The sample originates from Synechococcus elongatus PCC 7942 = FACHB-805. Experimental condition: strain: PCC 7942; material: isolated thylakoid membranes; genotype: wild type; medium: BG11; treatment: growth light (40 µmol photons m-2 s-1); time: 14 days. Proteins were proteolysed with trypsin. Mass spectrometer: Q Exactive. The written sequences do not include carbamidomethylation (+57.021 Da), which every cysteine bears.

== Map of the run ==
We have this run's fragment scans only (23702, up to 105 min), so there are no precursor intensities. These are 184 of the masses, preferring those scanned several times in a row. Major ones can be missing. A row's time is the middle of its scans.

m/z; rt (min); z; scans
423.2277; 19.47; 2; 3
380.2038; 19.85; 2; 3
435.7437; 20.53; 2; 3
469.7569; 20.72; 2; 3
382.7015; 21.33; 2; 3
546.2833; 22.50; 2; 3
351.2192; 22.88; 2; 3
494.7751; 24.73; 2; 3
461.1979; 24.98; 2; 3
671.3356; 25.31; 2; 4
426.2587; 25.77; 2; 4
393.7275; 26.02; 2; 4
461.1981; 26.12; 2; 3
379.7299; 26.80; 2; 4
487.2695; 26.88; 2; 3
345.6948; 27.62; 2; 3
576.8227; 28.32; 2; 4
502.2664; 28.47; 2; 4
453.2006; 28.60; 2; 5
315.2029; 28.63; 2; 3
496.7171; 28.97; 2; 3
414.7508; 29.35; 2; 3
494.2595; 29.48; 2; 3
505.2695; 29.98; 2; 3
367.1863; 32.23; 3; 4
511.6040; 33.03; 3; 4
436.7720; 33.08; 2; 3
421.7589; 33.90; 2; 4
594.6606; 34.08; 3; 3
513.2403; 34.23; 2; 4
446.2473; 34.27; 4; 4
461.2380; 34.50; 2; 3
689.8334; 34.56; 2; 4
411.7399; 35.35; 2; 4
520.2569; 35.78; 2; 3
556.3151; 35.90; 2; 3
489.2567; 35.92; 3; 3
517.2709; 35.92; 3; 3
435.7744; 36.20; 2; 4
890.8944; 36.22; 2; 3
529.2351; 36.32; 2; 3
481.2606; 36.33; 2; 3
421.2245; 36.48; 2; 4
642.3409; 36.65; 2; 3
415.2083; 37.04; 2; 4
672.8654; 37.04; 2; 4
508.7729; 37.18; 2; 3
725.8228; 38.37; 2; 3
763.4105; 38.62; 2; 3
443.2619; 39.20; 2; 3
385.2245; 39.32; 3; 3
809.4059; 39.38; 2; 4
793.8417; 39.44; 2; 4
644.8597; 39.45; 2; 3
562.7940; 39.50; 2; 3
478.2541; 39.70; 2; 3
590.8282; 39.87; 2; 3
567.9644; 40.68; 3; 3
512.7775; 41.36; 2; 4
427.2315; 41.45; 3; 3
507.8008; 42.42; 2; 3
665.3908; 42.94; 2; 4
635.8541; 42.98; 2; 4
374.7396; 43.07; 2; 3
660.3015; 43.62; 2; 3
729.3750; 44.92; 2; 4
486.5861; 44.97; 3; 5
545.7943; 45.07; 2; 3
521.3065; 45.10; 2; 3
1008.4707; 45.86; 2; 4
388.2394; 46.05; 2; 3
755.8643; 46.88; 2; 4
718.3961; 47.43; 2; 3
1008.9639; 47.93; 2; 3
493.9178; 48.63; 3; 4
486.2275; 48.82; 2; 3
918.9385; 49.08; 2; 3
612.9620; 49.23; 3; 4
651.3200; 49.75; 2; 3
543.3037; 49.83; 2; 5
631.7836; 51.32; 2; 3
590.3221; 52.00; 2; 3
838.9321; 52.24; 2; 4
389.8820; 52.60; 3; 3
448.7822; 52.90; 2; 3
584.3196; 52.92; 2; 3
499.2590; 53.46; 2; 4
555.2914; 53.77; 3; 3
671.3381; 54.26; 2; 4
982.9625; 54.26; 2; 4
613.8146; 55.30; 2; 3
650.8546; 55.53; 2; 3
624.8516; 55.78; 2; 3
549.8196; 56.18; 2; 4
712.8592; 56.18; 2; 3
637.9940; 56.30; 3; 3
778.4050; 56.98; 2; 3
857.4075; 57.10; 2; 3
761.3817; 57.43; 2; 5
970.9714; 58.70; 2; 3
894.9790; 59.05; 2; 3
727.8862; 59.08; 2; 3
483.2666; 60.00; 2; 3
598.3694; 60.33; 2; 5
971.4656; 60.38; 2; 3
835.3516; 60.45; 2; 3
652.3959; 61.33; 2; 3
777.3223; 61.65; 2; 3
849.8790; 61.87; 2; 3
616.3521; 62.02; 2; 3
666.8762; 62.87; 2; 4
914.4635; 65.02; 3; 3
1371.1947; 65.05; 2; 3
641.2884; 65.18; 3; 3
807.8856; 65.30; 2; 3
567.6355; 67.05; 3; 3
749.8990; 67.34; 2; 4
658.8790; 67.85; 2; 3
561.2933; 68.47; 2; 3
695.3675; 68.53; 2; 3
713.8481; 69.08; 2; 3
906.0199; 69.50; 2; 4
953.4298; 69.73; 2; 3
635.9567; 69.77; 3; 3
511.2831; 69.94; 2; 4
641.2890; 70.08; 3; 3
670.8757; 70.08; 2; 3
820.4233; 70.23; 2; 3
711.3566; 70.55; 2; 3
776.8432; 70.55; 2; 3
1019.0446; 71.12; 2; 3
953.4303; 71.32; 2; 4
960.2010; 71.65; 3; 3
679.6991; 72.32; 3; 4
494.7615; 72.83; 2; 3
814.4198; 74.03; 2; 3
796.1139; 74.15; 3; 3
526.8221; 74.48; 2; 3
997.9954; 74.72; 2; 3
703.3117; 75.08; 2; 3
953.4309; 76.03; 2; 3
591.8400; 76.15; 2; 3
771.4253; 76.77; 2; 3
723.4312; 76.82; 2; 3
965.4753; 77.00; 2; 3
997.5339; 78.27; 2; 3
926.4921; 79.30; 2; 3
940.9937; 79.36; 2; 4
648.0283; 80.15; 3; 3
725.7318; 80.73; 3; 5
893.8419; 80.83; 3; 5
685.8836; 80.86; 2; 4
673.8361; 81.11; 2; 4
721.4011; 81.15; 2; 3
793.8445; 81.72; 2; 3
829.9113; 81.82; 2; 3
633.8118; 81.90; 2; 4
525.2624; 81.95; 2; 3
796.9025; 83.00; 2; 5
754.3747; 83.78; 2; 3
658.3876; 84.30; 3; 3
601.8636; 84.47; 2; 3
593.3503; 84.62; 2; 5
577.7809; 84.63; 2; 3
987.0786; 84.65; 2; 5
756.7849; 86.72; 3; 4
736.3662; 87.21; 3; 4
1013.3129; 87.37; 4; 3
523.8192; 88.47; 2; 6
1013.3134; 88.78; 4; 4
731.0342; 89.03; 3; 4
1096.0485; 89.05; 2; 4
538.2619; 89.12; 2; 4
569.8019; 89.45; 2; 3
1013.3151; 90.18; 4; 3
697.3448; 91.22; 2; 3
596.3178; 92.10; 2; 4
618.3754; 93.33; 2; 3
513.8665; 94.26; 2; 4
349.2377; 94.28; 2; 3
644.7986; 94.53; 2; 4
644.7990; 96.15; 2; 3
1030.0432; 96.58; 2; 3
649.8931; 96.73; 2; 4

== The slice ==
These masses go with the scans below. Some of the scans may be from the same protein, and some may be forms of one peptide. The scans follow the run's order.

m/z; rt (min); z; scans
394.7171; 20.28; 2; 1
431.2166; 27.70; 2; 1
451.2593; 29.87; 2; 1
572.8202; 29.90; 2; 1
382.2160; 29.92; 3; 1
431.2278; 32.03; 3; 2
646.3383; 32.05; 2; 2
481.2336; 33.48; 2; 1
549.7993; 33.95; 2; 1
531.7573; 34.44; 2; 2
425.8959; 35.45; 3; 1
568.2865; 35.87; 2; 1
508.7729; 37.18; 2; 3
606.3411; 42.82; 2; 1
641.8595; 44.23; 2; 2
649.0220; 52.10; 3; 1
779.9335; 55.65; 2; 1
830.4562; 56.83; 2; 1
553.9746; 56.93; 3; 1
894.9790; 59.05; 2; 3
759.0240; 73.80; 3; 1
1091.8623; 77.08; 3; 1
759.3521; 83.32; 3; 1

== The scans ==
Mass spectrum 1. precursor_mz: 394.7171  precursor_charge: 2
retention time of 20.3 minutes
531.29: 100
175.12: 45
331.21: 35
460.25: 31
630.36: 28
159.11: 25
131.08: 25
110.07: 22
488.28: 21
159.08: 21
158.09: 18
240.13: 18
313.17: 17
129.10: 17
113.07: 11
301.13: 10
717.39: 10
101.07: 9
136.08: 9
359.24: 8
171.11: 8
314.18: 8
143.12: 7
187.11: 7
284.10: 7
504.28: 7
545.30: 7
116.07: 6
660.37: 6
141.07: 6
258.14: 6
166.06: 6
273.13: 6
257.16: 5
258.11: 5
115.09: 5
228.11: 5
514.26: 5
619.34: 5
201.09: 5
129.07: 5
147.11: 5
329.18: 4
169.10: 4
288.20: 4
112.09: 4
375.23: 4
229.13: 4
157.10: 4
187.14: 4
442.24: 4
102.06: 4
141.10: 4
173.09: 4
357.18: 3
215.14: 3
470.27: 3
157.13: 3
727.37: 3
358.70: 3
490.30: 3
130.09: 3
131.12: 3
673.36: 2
Matches:
* ASVAEGVR (confidence 99%)
Assigned peaks:
102.06,Imm-E
112.09,Imm-R-17
129.10,int. GV-28
131.08,a2
141.07,b2-18
143.12,int. VA-28
157.10,int. GV
158.09,y1-17
159.08,b2
159.11,int. SV-28
169.10,int. SV-18
171.11,int. VA
173.09,int. AE-28
175.12,y1
187.11,int. SV
201.09,int. AE
240.13,b3-18
257.16,y2-17
258.11,int. AEG
258.14,b3
314.18,y3-17
329.18,b4
331.21,y3
357.18,int. VAEG
442.24,y4-18
460.25,y4
514.26,y5-17
531.29,y5
630.36,y6
717.39,y7

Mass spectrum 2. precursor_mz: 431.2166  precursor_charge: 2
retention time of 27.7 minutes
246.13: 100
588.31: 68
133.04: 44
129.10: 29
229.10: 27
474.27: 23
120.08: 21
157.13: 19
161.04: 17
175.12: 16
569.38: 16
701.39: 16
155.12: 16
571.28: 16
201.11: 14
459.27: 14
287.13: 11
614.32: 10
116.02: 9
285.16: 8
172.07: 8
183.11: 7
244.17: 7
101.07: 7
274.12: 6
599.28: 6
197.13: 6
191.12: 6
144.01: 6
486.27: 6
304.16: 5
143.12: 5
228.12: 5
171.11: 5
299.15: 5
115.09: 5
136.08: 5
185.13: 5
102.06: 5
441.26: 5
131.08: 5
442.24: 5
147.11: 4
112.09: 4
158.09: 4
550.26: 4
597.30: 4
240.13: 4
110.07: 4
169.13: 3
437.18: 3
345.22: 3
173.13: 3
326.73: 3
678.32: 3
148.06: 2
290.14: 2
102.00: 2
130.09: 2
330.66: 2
Matches:
* CLNGLRE (confidence 98%)
Assigned peaks:
102.06,Imm-E
112.09,Imm-R-17
133.04,a1
143.12,int. GL-28
148.06,y1
171.11,int. GL
172.07,int. NG
246.13,a2
274.12,b2
285.16,int. LNG
287.13,y2-17
304.16,y2
441.26,int. NGLR
474.27,y4
571.28,y5-17
588.31,y5
701.39,y6

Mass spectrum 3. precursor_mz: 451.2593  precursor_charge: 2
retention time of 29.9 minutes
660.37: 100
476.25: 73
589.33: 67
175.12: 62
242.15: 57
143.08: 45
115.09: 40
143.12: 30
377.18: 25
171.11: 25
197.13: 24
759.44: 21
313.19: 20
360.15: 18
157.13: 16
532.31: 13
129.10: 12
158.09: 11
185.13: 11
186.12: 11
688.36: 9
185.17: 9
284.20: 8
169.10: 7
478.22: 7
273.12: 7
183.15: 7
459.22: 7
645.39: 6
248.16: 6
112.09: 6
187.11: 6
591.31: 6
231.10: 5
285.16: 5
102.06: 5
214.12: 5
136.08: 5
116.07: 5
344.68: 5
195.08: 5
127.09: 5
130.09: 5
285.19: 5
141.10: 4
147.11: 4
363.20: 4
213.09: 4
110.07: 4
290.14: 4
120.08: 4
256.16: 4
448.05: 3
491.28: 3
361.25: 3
Matches:
* AAVAIVSDR (confidence 99%)
Assigned peaks:
112.09,Imm-R-17
115.09,a2
143.08,b2
143.12,int. AV-28
157.13,int. AI-28
158.09,y1-17
169.10,int. VS-18
171.11,int. AV
175.12,y1
185.13,int. AI
187.11,int. VS
242.15,b3
273.12,y2-17
284.20,int. VAI
285.19,a4
290.14,y2
313.19,b4
360.15,y3-17
377.18,y3
459.22,y4-17
476.25,y4
589.33,y5
660.37,y6
759.44,y7

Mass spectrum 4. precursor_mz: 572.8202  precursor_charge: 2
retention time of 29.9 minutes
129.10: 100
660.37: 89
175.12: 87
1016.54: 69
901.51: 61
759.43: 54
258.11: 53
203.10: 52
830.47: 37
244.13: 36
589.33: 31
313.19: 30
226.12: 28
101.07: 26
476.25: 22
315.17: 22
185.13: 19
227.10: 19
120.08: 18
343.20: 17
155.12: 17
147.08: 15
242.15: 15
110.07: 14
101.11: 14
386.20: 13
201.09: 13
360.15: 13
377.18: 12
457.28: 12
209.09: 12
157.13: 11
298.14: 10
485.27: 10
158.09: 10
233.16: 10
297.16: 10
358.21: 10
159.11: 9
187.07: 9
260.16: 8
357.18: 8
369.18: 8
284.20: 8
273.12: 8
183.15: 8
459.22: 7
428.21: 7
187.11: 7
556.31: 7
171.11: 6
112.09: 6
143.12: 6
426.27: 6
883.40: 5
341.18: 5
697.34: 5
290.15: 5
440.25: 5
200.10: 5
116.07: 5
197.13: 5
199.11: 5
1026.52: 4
Relative to scan 3, this peptide measures about 243.12 Da heavier. Shared peaks include scan 3's y1, y2, y3, y4, y5, y6 and y7. Moved by the same mass: that scan's b2 to 386.20 (b4 here), b3 to 485.27 (b5 here), b4 to 556.31 (b6 here).
Matches:
* KDAAVAIVSDR (confidence 99%)
Assigned peaks:
101.11,a1
112.09,Imm-R-17
143.12,int. AV-28
157.13,int. AI-28
158.09,y1-17
159.11,int. VS-28
171.11,int. AV
175.12,y1
185.13,int. AI
187.07,int. DA
187.11,int. VS
226.12,b2-18
227.10,b2-17
242.15,int. AAV
244.13,b2
258.11,int. DAA
273.12,y2-17
284.20,int. VAI
290.15,y2
297.16,b3-18
298.14,b3-17
313.19,int. AAVA
315.17,b3
357.18,int. DAAV
358.21,a4
360.15,y3-17
369.18,b4-17
377.18,y3
386.20,b4
457.28,a5
459.22,y4-17
476.25,y4
485.27,b5
556.31,b6
589.33,y5
660.37,y6
759.43,y7
830.47,y8
901.51,y9
1016.54,y10

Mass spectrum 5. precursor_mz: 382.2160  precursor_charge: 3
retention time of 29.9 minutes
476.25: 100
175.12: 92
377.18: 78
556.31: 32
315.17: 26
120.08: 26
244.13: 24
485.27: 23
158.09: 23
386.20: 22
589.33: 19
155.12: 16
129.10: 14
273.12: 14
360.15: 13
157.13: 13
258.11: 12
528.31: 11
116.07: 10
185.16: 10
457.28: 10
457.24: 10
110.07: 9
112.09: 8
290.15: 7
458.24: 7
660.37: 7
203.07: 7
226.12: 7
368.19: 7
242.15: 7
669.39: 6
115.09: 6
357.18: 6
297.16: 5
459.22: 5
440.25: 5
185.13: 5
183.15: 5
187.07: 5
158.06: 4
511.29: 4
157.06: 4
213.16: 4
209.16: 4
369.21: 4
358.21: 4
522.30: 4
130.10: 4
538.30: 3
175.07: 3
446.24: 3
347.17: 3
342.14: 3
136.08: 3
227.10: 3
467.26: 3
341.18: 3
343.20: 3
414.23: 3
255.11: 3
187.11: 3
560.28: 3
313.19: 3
Same neutral mass as scan 4, in a different charge state and at about the same time. The peaks in common include scan 4's b5, b6, y1, y2, y3, y4, y5 and y6.
Matches:
* KDAAVAIVSDR (confidence 99%)
Assigned peaks:
112.09,Imm-R-17
157.13,int. AI-28
158.09,y1-17
175.07,int. SD-28
175.12,y1
185.13,int. AI
185.16,int. IV-28
187.07,int. DA
187.11,int. VS
203.07,int. SD
213.16,int. IV
226.12,b2-18
227.10,b2-17
242.15,int. AAV
244.13,b2
258.11,int. DAA
273.12,y2-17
290.15,y2
297.16,b3-18
313.19,int. AAVA
315.17,b3
357.18,int. DAAV
358.21,a4
360.15,y3-17
368.19,b4-18
377.18,y3
386.20,b4
457.28,a5
458.24,y4-18
459.22,y4-17
467.26,b5-18
476.25,y4
485.27,b5
528.31,a6
538.30,b6-18
556.31,b6
589.33,y5
660.37,y6
669.39,b7

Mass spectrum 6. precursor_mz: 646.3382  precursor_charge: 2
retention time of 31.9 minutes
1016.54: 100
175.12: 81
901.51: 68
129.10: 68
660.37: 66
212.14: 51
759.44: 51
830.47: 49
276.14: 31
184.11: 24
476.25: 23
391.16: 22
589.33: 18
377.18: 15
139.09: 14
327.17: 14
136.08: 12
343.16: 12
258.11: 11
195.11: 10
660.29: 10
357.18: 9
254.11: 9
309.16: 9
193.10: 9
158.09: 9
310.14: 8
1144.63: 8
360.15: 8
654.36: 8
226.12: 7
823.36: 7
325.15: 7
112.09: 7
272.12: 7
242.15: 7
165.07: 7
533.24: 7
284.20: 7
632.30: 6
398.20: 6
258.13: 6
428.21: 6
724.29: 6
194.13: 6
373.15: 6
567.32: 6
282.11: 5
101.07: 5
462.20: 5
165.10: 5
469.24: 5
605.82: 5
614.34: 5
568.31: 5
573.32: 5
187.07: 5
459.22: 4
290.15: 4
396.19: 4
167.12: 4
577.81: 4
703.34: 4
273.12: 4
Compared with scan 5, the neutral mass is about 147.04 Da heavier. The peaks in common include that scan's y1, y2, y3, y4, y5 and y6. Shifted by that mass: that scan's b2 to 391.16 (b3 here), b3 to 462.20 (b4 here), b4 to 533.24 (b5 here), b5 to 632.30 (b6 here), b6 to 703.34 (b7 here).
Matches:
* M[Oxidation]KDAAVAIVSDR (confidence 99%)
Assigned peaks:
112.09,Imm-R-17
158.09,y1-17
175.12,y1
187.07,int. DA
212.14,b2-64
242.15,int. AAV
258.11,int. DAA
258.13,b2-18
273.12,y2-17
276.14,b2
284.20,int. VAI
290.15,y2
327.17,b3-64
357.18,int. DAAV
360.15,y3-17
373.15,b3-18
377.18,y3
391.16,b3
398.20,b4-64
459.22,y4-17
462.20,b4
469.24,b5-64
476.25,y4
533.24,b5
568.31,b6-64
589.33,y5
614.34,precursor-64(2+)
632.30,b6
660.37,y6
703.34,b7
759.44,y7
830.47,y8
901.51,y9
1016.54,y10
1144.63,y11

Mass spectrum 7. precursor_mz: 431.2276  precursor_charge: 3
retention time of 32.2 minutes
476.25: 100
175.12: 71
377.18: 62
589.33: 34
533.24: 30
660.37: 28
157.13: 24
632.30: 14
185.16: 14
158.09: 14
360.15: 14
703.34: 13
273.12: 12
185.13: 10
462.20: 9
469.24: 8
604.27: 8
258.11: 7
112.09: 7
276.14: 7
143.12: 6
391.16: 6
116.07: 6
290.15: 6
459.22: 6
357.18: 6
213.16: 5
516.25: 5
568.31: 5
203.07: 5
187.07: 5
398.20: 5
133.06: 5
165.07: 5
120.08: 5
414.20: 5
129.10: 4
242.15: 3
Same neutral mass as scan 6, at another charge and at about the same time. Shared peaks include scan 6's b6, b7, y1, y2, y3, y4, y5 and y6.
Matches:
* M[Oxidation]KDAAVAIVSDR (confidence 99%)
Assigned peaks:
112.09,Imm-R-17
157.13,int. AI-28
158.09,y1-17
175.12,y1
185.13,int. AI
185.16,int. IV-28
187.07,int. DA
203.07,int. SD
213.16,int. IV
242.15,int. AAV
258.11,int. DAA
273.12,y2-17
276.14,b2
290.15,y2
357.18,int. DAAV
360.15,y3-17
377.18,y3
391.16,b3
398.20,b4-64
459.22,y4-17
462.20,b4
469.24,b5-64
476.25,y4
533.24,b5
568.31,b6-64
589.33,y5
632.30,b6
660.37,y6
703.34,b7

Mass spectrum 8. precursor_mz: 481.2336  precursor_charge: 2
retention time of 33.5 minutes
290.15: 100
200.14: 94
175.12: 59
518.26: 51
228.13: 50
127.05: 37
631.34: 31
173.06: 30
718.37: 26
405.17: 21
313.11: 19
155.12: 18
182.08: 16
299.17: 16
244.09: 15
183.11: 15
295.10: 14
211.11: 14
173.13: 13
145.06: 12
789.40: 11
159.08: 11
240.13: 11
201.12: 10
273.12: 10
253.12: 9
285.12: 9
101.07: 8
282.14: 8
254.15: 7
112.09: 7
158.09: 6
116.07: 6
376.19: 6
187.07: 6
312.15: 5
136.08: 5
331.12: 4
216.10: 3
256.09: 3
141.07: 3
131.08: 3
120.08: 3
Matches:
* GDASILDDR (confidence 99%)
Assigned peaks:
112.09,Imm-R-17
131.08,int. AS-28
141.07,int. AS-18
145.06,a2
158.09,y1-17
159.08,int. AS
173.06,b2
173.13,int. SI-28
175.12,y1
183.11,int. SI-18
187.07,int. DA
201.12,int. SI
216.10,a3
244.09,b3
273.12,y2-17
290.15,y2
313.11,b4-18
331.12,b4
405.17,y3
518.26,y4
631.34,y5
718.37,y6
789.40,y7

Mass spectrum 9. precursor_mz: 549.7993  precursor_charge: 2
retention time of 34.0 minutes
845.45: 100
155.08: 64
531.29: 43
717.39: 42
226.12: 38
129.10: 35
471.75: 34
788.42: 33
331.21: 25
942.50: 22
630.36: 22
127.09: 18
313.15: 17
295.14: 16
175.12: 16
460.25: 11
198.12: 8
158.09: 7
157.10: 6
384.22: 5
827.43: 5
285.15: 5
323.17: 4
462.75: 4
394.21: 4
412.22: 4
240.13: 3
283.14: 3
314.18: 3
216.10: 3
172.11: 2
Relative to scan 1, this peptide measures about 310.16 Da heavier. Shared peaks include scan 1's y1, y3, y4, y5, y6 and y7.
Matches:
* GVPGASVAEGVR (confidence 99%)
Assigned peaks:
127.09,int. PG-28
129.10,a2
155.08,int. PG
157.10,b2
158.09,y1-17
175.12,y1
216.10,int. GAS
226.12,int. PGA
313.15,int. PGAS
314.18,y3-17
331.21,y3
412.22,int. PGASV
460.25,y4
462.75,y10-18(2+)
471.75,y10(2+)
531.29,y5
630.36,y6
717.39,y7
788.42,y8
827.43,y9-18
845.45,y9
942.50,y10

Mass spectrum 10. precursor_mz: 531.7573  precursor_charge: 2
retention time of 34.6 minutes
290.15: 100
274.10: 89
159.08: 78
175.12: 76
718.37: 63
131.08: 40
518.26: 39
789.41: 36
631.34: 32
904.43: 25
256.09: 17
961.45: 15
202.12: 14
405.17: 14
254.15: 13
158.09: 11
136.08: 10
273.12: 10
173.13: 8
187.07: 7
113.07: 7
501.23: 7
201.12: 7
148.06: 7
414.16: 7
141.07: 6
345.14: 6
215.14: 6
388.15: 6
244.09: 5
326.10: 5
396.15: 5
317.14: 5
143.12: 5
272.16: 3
Relative to scan 8, the neutral mass is about 101.05 Da heavier. Shared peaks include that scan's y1, y2, y3, y4, y5, y6 and y7. Shifted by that mass: that scan's b2 to 274.10 (b3 here), b3 to 345.14 (b4 here).
Matches:
* TGDASILDDR (confidence 99%)
Assigned peaks:
131.08,a2
141.07,b2-18
158.09,y1-17
159.08,b2
173.13,int. SI-28
175.12,y1
187.07,int. DA
201.12,int. SI
244.09,int. GDA
254.15,int. ASI-18
256.09,b3-18
272.16,int. ASI
273.12,y2-17
274.10,b3
290.15,y2
317.14,a4
345.14,b4
388.15,y3-17
405.17,y3
414.16,b5-18
501.23,y4-17
518.26,y4
631.34,y5
718.37,y6
789.41,y7
904.43,y8
961.45,y9

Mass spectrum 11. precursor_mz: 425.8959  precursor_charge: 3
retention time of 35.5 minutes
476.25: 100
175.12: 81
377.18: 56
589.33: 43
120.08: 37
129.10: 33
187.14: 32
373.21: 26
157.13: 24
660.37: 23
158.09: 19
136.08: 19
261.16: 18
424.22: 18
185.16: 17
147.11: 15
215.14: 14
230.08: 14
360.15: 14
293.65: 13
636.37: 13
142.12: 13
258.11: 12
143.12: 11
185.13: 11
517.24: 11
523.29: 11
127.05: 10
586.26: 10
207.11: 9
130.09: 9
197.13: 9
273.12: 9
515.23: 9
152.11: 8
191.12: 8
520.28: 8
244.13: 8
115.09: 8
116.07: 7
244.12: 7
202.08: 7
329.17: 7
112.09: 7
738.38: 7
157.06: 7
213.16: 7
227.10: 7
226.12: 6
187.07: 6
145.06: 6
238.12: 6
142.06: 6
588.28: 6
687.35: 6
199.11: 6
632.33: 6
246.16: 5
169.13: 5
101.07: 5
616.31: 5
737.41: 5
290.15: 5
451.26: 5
Relative to scan 7, the neutral mass is about 16.00 Da lighter. The peaks in common include scan 7's y1, y2, y3, y4, y5 and y6. Shifted by that mass: that scan's b5 to 517.24, b6 to 616.31, b7 to 687.35.
Matches:
* MKDAAVAIVSDR (confidence 98%)
Assigned peaks:
112.09,Imm-R-17
158.09,y1-17
175.12,y1
258.11,int. DAA
273.12,y2-17
290.15,y2
360.15,y3-17
377.18,y3
476.25,y4
517.24,b5
589.33,y5
616.31,b6
660.37,y6
687.35,b7

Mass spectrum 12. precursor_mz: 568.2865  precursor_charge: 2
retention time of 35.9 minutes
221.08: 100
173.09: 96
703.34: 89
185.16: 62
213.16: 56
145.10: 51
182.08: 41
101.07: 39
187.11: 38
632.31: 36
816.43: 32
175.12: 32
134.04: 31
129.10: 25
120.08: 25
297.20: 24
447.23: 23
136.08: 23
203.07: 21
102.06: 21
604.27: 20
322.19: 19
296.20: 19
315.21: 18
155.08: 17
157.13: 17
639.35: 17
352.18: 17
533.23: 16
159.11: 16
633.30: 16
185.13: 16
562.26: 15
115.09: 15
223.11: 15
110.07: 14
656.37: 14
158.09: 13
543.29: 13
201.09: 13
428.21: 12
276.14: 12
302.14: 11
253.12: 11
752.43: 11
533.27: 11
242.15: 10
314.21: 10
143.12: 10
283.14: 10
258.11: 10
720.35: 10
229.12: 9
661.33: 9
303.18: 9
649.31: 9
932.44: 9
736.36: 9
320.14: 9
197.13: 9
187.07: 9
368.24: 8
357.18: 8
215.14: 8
Against scan 7, this peptide measures about 156.10 Da lighter. Shared peaks include that scan's b2, b5, b6 and b7. Moved by the same mass: that scan's y2 to 134.04 (y1 here), y3 to 221.08 (y2 here), y4 to 320.14 (y3 here).
Matches:
* M[Oxidation]KDAAVAIVSD (confidence 99%)
Assigned peaks:
134.04,y1
203.07,y2-18
221.08,y2
242.15,int. AAV
258.11,int. DAA
276.14,b2
302.14,y3-18
320.14,y3
352.18,b7(2+)
357.18,int. DAAV
533.23,b5
632.31,b6
639.35,b7-64
703.34,b7
752.43,b8-64
816.43,b8

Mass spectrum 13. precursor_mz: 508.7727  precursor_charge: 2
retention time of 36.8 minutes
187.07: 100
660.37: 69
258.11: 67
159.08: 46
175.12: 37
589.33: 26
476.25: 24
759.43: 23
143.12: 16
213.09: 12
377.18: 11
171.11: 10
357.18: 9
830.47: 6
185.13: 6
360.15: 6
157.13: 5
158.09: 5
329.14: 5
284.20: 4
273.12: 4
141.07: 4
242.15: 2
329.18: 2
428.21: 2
Against scan 3, this peptide measures about 115.03 Da heavier. The peaks in common include scan 3's y1, y3, y4, y5, y6 and y7. Moved by the same mass: scan 3's b2 to 258.11 (b3 here), b3 to 357.18 (b4 here), b4 to 428.21 (b5 here).
Matches:
* DAAVAIVSDR (confidence 99%)
Assigned peaks:
143.12,int. AV-28
157.13,int. AI-28
158.09,y1-17
159.08,a2
171.11,int. AV
175.12,y1
185.13,int. AI
187.07,b2
242.15,int. AAV
258.11,b3
273.12,y2-17
284.20,int. VAI
329.18,a4
357.18,b4
360.15,y3-17
377.18,y3
428.21,b5
476.25,y4
589.33,y5
660.37,y6
759.43,y7
830.47,y8

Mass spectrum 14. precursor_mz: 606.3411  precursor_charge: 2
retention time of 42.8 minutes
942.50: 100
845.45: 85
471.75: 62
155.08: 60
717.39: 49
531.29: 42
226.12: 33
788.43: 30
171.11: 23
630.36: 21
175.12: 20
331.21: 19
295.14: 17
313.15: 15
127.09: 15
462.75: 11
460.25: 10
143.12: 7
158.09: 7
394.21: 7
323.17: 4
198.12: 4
Against scan 9, the neutral mass is about 113.08 Da heavier. The peaks in common include scan 9's y4, y5, y6, y7, y8, y9, y10 and y10(2+).
Matches:
* LGVPGASVAEGVR (confidence 99%)
Assigned peaks:
127.09,int. PG-28
143.12,a2
155.08,int. PG
158.09,y1-17
171.11,b2
175.12,y1
226.12,int. PGA
313.15,int. PGAS
331.21,y3
460.25,y4
462.75,y10-18(2+)
471.75,y10(2+)
531.29,y5
630.36,y6
717.39,y7
788.43,y8
845.45,y9
942.50,y10

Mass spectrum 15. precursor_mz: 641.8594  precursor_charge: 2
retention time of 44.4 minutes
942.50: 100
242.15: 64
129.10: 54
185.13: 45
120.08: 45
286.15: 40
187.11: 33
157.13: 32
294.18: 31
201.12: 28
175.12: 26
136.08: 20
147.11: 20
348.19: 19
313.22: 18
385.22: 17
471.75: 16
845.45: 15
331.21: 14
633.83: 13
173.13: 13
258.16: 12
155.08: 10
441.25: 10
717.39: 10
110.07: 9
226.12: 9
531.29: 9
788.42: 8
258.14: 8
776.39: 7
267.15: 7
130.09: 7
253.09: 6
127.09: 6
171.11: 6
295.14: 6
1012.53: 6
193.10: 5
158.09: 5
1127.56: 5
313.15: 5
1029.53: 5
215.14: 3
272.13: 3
Compared with scan 14, this peptide measures about 71.04 Da heavier. Recurring here: that scan's y1, y3, y5, y7, y8, y9, y10 and y10(2+). Moved by the same mass: scan 14's b2 to 242.15 (b3 here).
Matches:
* ALGVPGASVAEGVR (confidence 99%)
Assigned peaks:
127.09,int. PG-28
155.08,int. PG
157.13,a2
158.09,y1-17
171.11,int. LG
175.12,y1
185.13,b2
187.11,int. SV
226.12,int. PGA
242.15,b3
258.14,int. ASV
313.15,int. PGAS
331.21,y3
471.75,y10(2+)
531.29,y5
717.39,y7
788.42,y8
845.45,y9
942.50,y10

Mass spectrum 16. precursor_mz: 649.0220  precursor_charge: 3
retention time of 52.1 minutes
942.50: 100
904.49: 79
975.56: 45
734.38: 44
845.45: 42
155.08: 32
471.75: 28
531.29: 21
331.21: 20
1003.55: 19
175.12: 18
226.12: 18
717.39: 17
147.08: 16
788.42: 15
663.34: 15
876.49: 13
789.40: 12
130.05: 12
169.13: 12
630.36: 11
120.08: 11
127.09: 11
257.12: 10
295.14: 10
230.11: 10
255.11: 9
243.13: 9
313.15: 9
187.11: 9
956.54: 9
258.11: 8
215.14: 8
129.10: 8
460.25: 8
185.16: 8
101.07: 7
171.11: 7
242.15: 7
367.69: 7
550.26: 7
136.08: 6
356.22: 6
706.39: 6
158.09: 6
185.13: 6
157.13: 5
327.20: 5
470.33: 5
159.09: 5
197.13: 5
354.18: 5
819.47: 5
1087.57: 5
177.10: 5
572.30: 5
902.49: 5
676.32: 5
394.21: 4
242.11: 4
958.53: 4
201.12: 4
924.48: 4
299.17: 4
Against scan 15, the neutral mass is about 662.34 Da heavier. Recurring here: that scan's y1, y3, y5, y7, y8, y9, y10 and y10(2+). Moved by the same mass: that scan's b3 to 904.49 (b8 here).
Matches:
* RETYLALGVPGASVAEGVR (confidence 99%)
Assigned peaks:
127.09,int. PG-28
136.08,Imm-Y
155.08,int. PG
157.13,int. LA-28
158.09,y1-17
169.13,int. VP-28
171.11,int. LG
175.12,y1
185.13,int. LA
187.11,int. SV
197.13,int. VP
226.12,int. PGA
242.15,int. ALG
258.11,int. AEG
313.15,int. PGAS
331.21,y3
367.69,b6(2+)
460.25,y4
471.75,y10(2+)
531.29,y5
550.26,b4
630.36,y6
663.34,b5
706.39,a6
717.39,y7
734.38,b6
788.42,y8
845.45,y9
876.49,a8
904.49,b8
924.48,y10-18
942.50,y10
975.56,a9
1003.55,b9

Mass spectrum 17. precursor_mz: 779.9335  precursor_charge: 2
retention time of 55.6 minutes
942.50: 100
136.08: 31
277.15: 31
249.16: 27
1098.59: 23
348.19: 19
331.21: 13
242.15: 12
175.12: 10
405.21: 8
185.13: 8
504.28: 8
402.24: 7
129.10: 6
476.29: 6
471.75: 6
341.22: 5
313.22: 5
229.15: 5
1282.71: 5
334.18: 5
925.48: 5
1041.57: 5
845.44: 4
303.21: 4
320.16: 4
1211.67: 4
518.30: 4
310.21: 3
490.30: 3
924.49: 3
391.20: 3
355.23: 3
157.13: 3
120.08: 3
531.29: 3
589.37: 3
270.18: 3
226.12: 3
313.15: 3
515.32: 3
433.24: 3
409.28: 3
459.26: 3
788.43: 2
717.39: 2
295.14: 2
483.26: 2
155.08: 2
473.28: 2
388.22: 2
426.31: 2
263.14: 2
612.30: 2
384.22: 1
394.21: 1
Relative to scan 15, this peptide measures about 276.15 Da heavier. Recurring here: scan 15's y1, y3, y5, y7, y8, y9, y10 and y10(2+). Moved by the same mass: that scan's b3 to 518.30 (b5 here).
Matches:
* YLALGVPGASVAEGVR (confidence 99%)
Assigned peaks:
136.08,Imm-Y
155.08,int. PG
157.13,int. LA-28
175.12,y1
185.13,int. LA
226.12,int. PGA
242.15,int. ALG
249.16,a2
270.18,int. LGV
277.15,b2
313.15,int. PGAS
331.21,y3
341.22,int. ALGV
348.19,b3
355.23,int. LALG
471.75,y10(2+)
483.26,int. PGASVA
490.30,a5
518.30,b5
531.29,y5
717.39,y7
788.43,y8
845.44,y9
924.49,y10-18
925.48,y10-17
942.50,y10
1041.57,y11
1098.59,y12
1211.67,y13
1282.71,y14

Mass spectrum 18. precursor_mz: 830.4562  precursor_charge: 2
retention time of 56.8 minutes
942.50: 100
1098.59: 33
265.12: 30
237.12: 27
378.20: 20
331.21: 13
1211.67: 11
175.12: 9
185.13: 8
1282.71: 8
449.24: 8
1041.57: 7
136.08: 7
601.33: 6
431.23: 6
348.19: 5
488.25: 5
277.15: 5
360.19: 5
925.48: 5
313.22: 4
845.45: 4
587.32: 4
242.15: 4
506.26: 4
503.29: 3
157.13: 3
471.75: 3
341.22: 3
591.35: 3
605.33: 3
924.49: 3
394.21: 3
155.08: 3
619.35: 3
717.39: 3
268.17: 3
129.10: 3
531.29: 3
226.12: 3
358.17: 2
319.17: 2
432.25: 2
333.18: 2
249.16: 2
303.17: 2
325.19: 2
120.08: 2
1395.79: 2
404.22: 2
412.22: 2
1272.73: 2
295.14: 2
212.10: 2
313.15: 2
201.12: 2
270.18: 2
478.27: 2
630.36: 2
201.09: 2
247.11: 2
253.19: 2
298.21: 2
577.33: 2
Against scan 17, this peptide measures about 101.05 Da heavier. The peaks in common include that scan's y7, y9, y10, y10(2+), y11, y12, y13 and y14. Moved by the same mass: that scan's b2 to 378.20 (b3 here), b3 to 449.24 (b4 here), b5 to 619.35 (b6 here).
Matches:
* TYLALGVPGASVAEGVR (confidence 99%)
Assigned peaks:
136.08,Imm-Y
155.08,int. PG
157.13,int. LA-28
175.12,y1
185.13,int. LA
201.09,int. AE
226.12,int. PGA
237.12,a2
242.15,int. ALG
247.11,b2-18
249.16,int. YL-28
265.12,b2
270.18,int. LGV
277.15,int. YL
298.21,int. LAL
313.15,int. PGAS
325.19,int. VPGA
331.21,y3
341.22,int. ALGV
348.19,int. YLA
360.19,b3-18
378.20,b3
412.22,int. PGASV
431.23,b4-18
449.24,b4
471.75,y10(2+)
531.29,y5
591.35,a6
601.33,b6-18
619.35,b6
630.36,y6
717.39,y7
845.45,y9
924.49,y10-18
925.48,y10-17
942.50,y10
1041.57,y11
1098.59,y12
1211.67,y13
1282.71,y14
1395.79,y15

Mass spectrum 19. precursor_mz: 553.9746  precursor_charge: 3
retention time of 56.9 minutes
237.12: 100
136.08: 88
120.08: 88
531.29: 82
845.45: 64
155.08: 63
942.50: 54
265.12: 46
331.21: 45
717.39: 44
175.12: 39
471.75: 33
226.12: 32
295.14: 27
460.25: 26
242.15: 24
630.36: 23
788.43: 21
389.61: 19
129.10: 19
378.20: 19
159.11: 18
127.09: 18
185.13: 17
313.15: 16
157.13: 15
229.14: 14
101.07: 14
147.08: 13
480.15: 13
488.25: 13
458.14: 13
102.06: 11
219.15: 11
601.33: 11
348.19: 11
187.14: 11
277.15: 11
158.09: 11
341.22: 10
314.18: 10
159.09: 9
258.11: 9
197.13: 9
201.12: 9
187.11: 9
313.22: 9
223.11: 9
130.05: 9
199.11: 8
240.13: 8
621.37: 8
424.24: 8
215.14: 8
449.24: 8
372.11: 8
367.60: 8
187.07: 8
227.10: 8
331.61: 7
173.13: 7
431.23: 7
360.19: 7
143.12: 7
Same neutral mass as scan 18, in a different charge state and at about the same time. Recurring here: that scan's y1, y3, y5, y6, y7, y9, y10 and y10(2+).
Matches:
* TYLALGVPGASVAEGVR (confidence 99%)
Assigned peaks:
102.06,Imm-E
127.09,int. PG-28
136.08,Imm-Y
155.08,int. PG
157.13,int. LA-28
158.09,y1-17
159.11,int. SV-28
175.12,y1
185.13,int. LA
187.07,int. EG
187.11,int. SV
197.13,int. VP
226.12,int. PGA
237.12,a2
242.15,int. ALG
258.11,int. AEG
265.12,b2
277.15,int. YL
313.15,int. PGAS
314.18,y3-17
331.21,y3
341.22,int. ALGV
348.19,int. YLA
360.19,b3-18
378.20,b3
431.23,b4-18
449.24,b4
460.25,y4
471.75,y10(2+)
531.29,y5
601.33,b6-18
630.36,y6
717.39,y7
788.43,y8
845.45,y9
942.50,y10

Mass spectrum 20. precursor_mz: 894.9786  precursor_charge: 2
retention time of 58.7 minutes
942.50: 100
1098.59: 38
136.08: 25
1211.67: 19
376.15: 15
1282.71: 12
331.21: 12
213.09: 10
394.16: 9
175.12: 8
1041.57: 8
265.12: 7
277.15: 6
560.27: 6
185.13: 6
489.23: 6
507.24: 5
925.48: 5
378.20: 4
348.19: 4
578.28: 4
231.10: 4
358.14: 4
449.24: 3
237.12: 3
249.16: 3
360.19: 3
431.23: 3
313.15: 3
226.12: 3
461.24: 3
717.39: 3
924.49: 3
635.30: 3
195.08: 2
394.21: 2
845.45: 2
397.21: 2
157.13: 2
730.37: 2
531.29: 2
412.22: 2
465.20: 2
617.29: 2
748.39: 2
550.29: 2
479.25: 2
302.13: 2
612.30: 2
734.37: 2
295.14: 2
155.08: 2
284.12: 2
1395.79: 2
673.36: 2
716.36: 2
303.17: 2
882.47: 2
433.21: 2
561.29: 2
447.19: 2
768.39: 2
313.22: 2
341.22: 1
Compared with scan 19, this peptide measures about 129.04 Da heavier. The peaks in common include that scan's y1, y3, y5, y7, y9 and y10. Shifted by that mass: that scan's b2 to 394.16 (b3 here), b3 to 507.24 (b4 here), b4 to 578.28 (b5 here).
Matches:
* ETYLALGVPGASVAEGVR (confidence 99%)
Assigned peaks:
136.08,Imm-Y
155.08,int. PG
157.13,int. LA-28
175.12,y1
185.13,int. LA
213.09,b2-18
226.12,int. PGA
231.10,b2
237.12,int. TY-28
249.16,int. YL-28
265.12,int. TY
277.15,int. YL
313.15,int. PGAS
331.21,y3
341.22,int. ALGV
348.19,int. YLA
360.19,int. TYL-18
376.15,b3-18
378.20,int. TYL
394.16,b3
412.22,int. PGASV
449.24,int. TYLA
479.25,a4
489.23,b4-18
507.24,b4
531.29,y5
550.29,a5
560.27,b5-18
578.28,b5
673.36,b6-18
717.39,y7
730.37,b7-18
748.39,b7
845.45,y9
924.49,y10-18
925.48,y10-17
942.50,y10
1041.57,y11
1098.59,y12
1211.67,y13
1282.71,y14
1395.79,y15

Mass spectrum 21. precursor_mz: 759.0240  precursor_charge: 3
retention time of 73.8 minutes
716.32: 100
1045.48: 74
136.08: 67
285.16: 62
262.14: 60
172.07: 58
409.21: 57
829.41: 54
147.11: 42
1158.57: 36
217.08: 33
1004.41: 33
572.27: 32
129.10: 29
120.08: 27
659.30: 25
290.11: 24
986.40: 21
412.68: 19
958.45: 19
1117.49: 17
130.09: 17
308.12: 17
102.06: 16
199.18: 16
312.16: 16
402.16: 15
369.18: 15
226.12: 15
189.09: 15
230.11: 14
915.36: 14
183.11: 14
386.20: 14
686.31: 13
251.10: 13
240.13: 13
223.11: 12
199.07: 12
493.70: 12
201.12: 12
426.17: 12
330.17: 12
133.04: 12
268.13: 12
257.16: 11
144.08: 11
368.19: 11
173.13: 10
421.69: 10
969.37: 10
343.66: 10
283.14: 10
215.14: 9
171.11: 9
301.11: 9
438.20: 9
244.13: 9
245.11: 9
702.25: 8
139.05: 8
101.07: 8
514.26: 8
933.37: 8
Matches:
* NGITQGDCSAIISELGSYFDK (confidence 99%)
Assigned peaks:
101.07,Imm-Q
102.06,Imm-E
120.08,Imm-F
129.10,y1-18
130.09,y1-17
133.04,Imm-C(cam)
136.08,Imm-Y
144.08,a2
147.11,y1
171.11,int. GI
172.07,b2
173.13,int. IS-28
183.11,int. IS-18
189.09,int. SE-28
199.07,int. SE-18
201.12,int. IS
215.14,int. IT
217.08,int. SE
223.11,int. SY-28
230.11,int. TQ
244.13,y2-18
245.11,y2-17
251.10,int. SY
257.16,a3
262.14,y2
268.13,b3-17
285.16,b3
290.11,int. GSY-18
301.11,int. QGD
308.12,int. GSY
312.16,int. ISE-18
330.17,int. ISE
368.19,b4-18
369.18,b4-17
386.20,b4
402.16,int. TQGD
409.21,y3
426.17,int. YFD
514.26,b5
572.27,y4
659.30,y5
686.31,b7
716.32,y6
829.41,y7
915.36,b9-18
933.37,b9
958.45,y8
986.40,b10-18
1004.41,b10
1045.48,y9
1117.49,b11
1158.57,y10

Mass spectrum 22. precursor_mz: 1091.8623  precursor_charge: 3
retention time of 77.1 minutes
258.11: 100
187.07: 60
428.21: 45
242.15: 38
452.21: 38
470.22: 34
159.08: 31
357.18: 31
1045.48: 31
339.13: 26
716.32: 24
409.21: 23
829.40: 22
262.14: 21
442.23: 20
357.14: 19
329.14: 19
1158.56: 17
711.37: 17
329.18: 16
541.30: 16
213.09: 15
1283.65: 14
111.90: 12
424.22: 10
Compared with scan 21, the neutral mass is about 998.51 Da heavier. The peaks in common include that scan's y2, y3, y6, y7, y9 and y10. Moved by the same mass: scan 21's b3 to 1283.65 (b13 here).
Matches:
* DAAVAIVSDRN[Deamidated]GITQGDCSAIISELGSYFDK (confidence 80%)
* DAAVAIVSDRNGITQGDCSAIISELGSYFDK with an M+1 precursor (confidence 10%)
Assigned peaks (best match):
159.08,a2
187.07,b2
242.15,int. AAV
258.11,b3
262.14,y2
329.18,a4
357.18,b4
409.21,y3
428.21,b5
541.30,b6
716.32,y6
829.40,y7
1045.48,y9
1158.56,y10
1283.65,b13

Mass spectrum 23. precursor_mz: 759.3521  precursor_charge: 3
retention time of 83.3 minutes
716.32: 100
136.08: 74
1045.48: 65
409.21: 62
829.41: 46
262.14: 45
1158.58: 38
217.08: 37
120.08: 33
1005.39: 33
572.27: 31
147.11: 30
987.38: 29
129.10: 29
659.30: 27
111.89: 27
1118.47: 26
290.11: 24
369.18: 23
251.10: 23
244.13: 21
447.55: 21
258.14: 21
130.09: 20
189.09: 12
Against scan 21, the neutral mass is about 0.98 Da heavier. Recurring here: scan 21's y1, y2, y3, y5, y6, y7, y9 and y10. Shifted by that mass: that scan's b10 to 1005.39, b11 to 1118.47.
Matches:
* N[Deamidated]GITQGDCSAIISELGSYFDK (confidence 95%)
Assigned peaks:
120.08,Imm-F
129.10,y1-18
130.09,y1-17
136.08,Imm-Y
147.11,y1
189.09,int. SE-28
217.08,int. SE
244.13,y2-18
251.10,int. SY
258.14,a3
262.14,y2
369.18,b4-18
409.21,y3
572.27,b6
659.30,y5
716.32,y6
829.41,y7
987.38,b10-18
1005.39,b10
1045.48,y9
1118.47,b11
1158.58,y10

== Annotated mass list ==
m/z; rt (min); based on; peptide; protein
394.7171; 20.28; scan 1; ASVAEGVR; cpcB1 (or a close relative)
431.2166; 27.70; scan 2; CLNGLRE; cpcB1 (or a close relative)
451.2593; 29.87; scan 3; AAVAIVSDR; cpcB1 (or a close relative)
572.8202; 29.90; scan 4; KDAAVAIVSDR; cpcB1 (or a close relative)
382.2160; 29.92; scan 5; KDAAVAIVSDR; cpcB1 (or a close relative)
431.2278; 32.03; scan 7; M[Oxidation]KDAAVAIVSDR; cpcB1 (or a close relative)
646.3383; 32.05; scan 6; M[Oxidation]KDAAVAIVSDR; cpcB1 (or a close relative)
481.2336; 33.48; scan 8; GDASILDDR; cpcB1 (or a close relative)
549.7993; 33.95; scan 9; GVPGASVAEGVR; cpcB1 (or a close relative)
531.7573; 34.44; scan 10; TGDASILDDR; cpcB1 (or a close relative)
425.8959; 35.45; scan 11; MKDAAVAIVSDR; cpcB1 (or a close relative)
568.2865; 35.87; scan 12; M[Oxidation]KDAAVAIVSD; cpcB1 (or a close relative)
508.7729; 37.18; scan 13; DAAVAIVSDR; cpcB1 (or a close relative)
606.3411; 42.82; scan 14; LGVPGASVAEGVR; cpcB1 (or a close relative)
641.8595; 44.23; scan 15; ALGVPGASVAEGVR; cpcB1 (or a close relative)
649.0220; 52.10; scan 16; RETYLALGVPGASVAEGVR; cpcB1 (or a close relative)
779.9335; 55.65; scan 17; YLALGVPGASVAEGVR; cpcB1 (or a close relative)
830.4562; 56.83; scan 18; TYLALGVPGASVAEGVR; cpcB1 (or a close relative)
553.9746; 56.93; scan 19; TYLALGVPGASVAEGVR; cpcB1 (or a close relative)
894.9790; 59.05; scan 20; ETYLALGVPGASVAEGVR; cpcB1 (or a close relative)
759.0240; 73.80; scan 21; NGITQGDCSAIISELGSYFDK; cpcB1 (or a close relative)
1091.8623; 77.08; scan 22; DAAVAIVSDRN[Deamidated]GITQGDCSAIISELGSYFDK (uncertain); cpcB1 (or a close relative)
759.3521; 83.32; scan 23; N[Deamidated]GITQGDCSAIISELGSYFDK; cpcB1 (or a close relative)

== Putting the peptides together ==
- Scans 1, 2, 3, 4, 5, 6, 7, 8, 9, 10, 11, 12, 13, 14, 15, 16, 17, 18, 19, 20, 21, 22 and 23: 18 peptides of C-phycocyanin beta subunit (cpcB1, P06539). These scans cover residues 100-133 and 135-167 of its 173 residues. Each could also come from a close relative.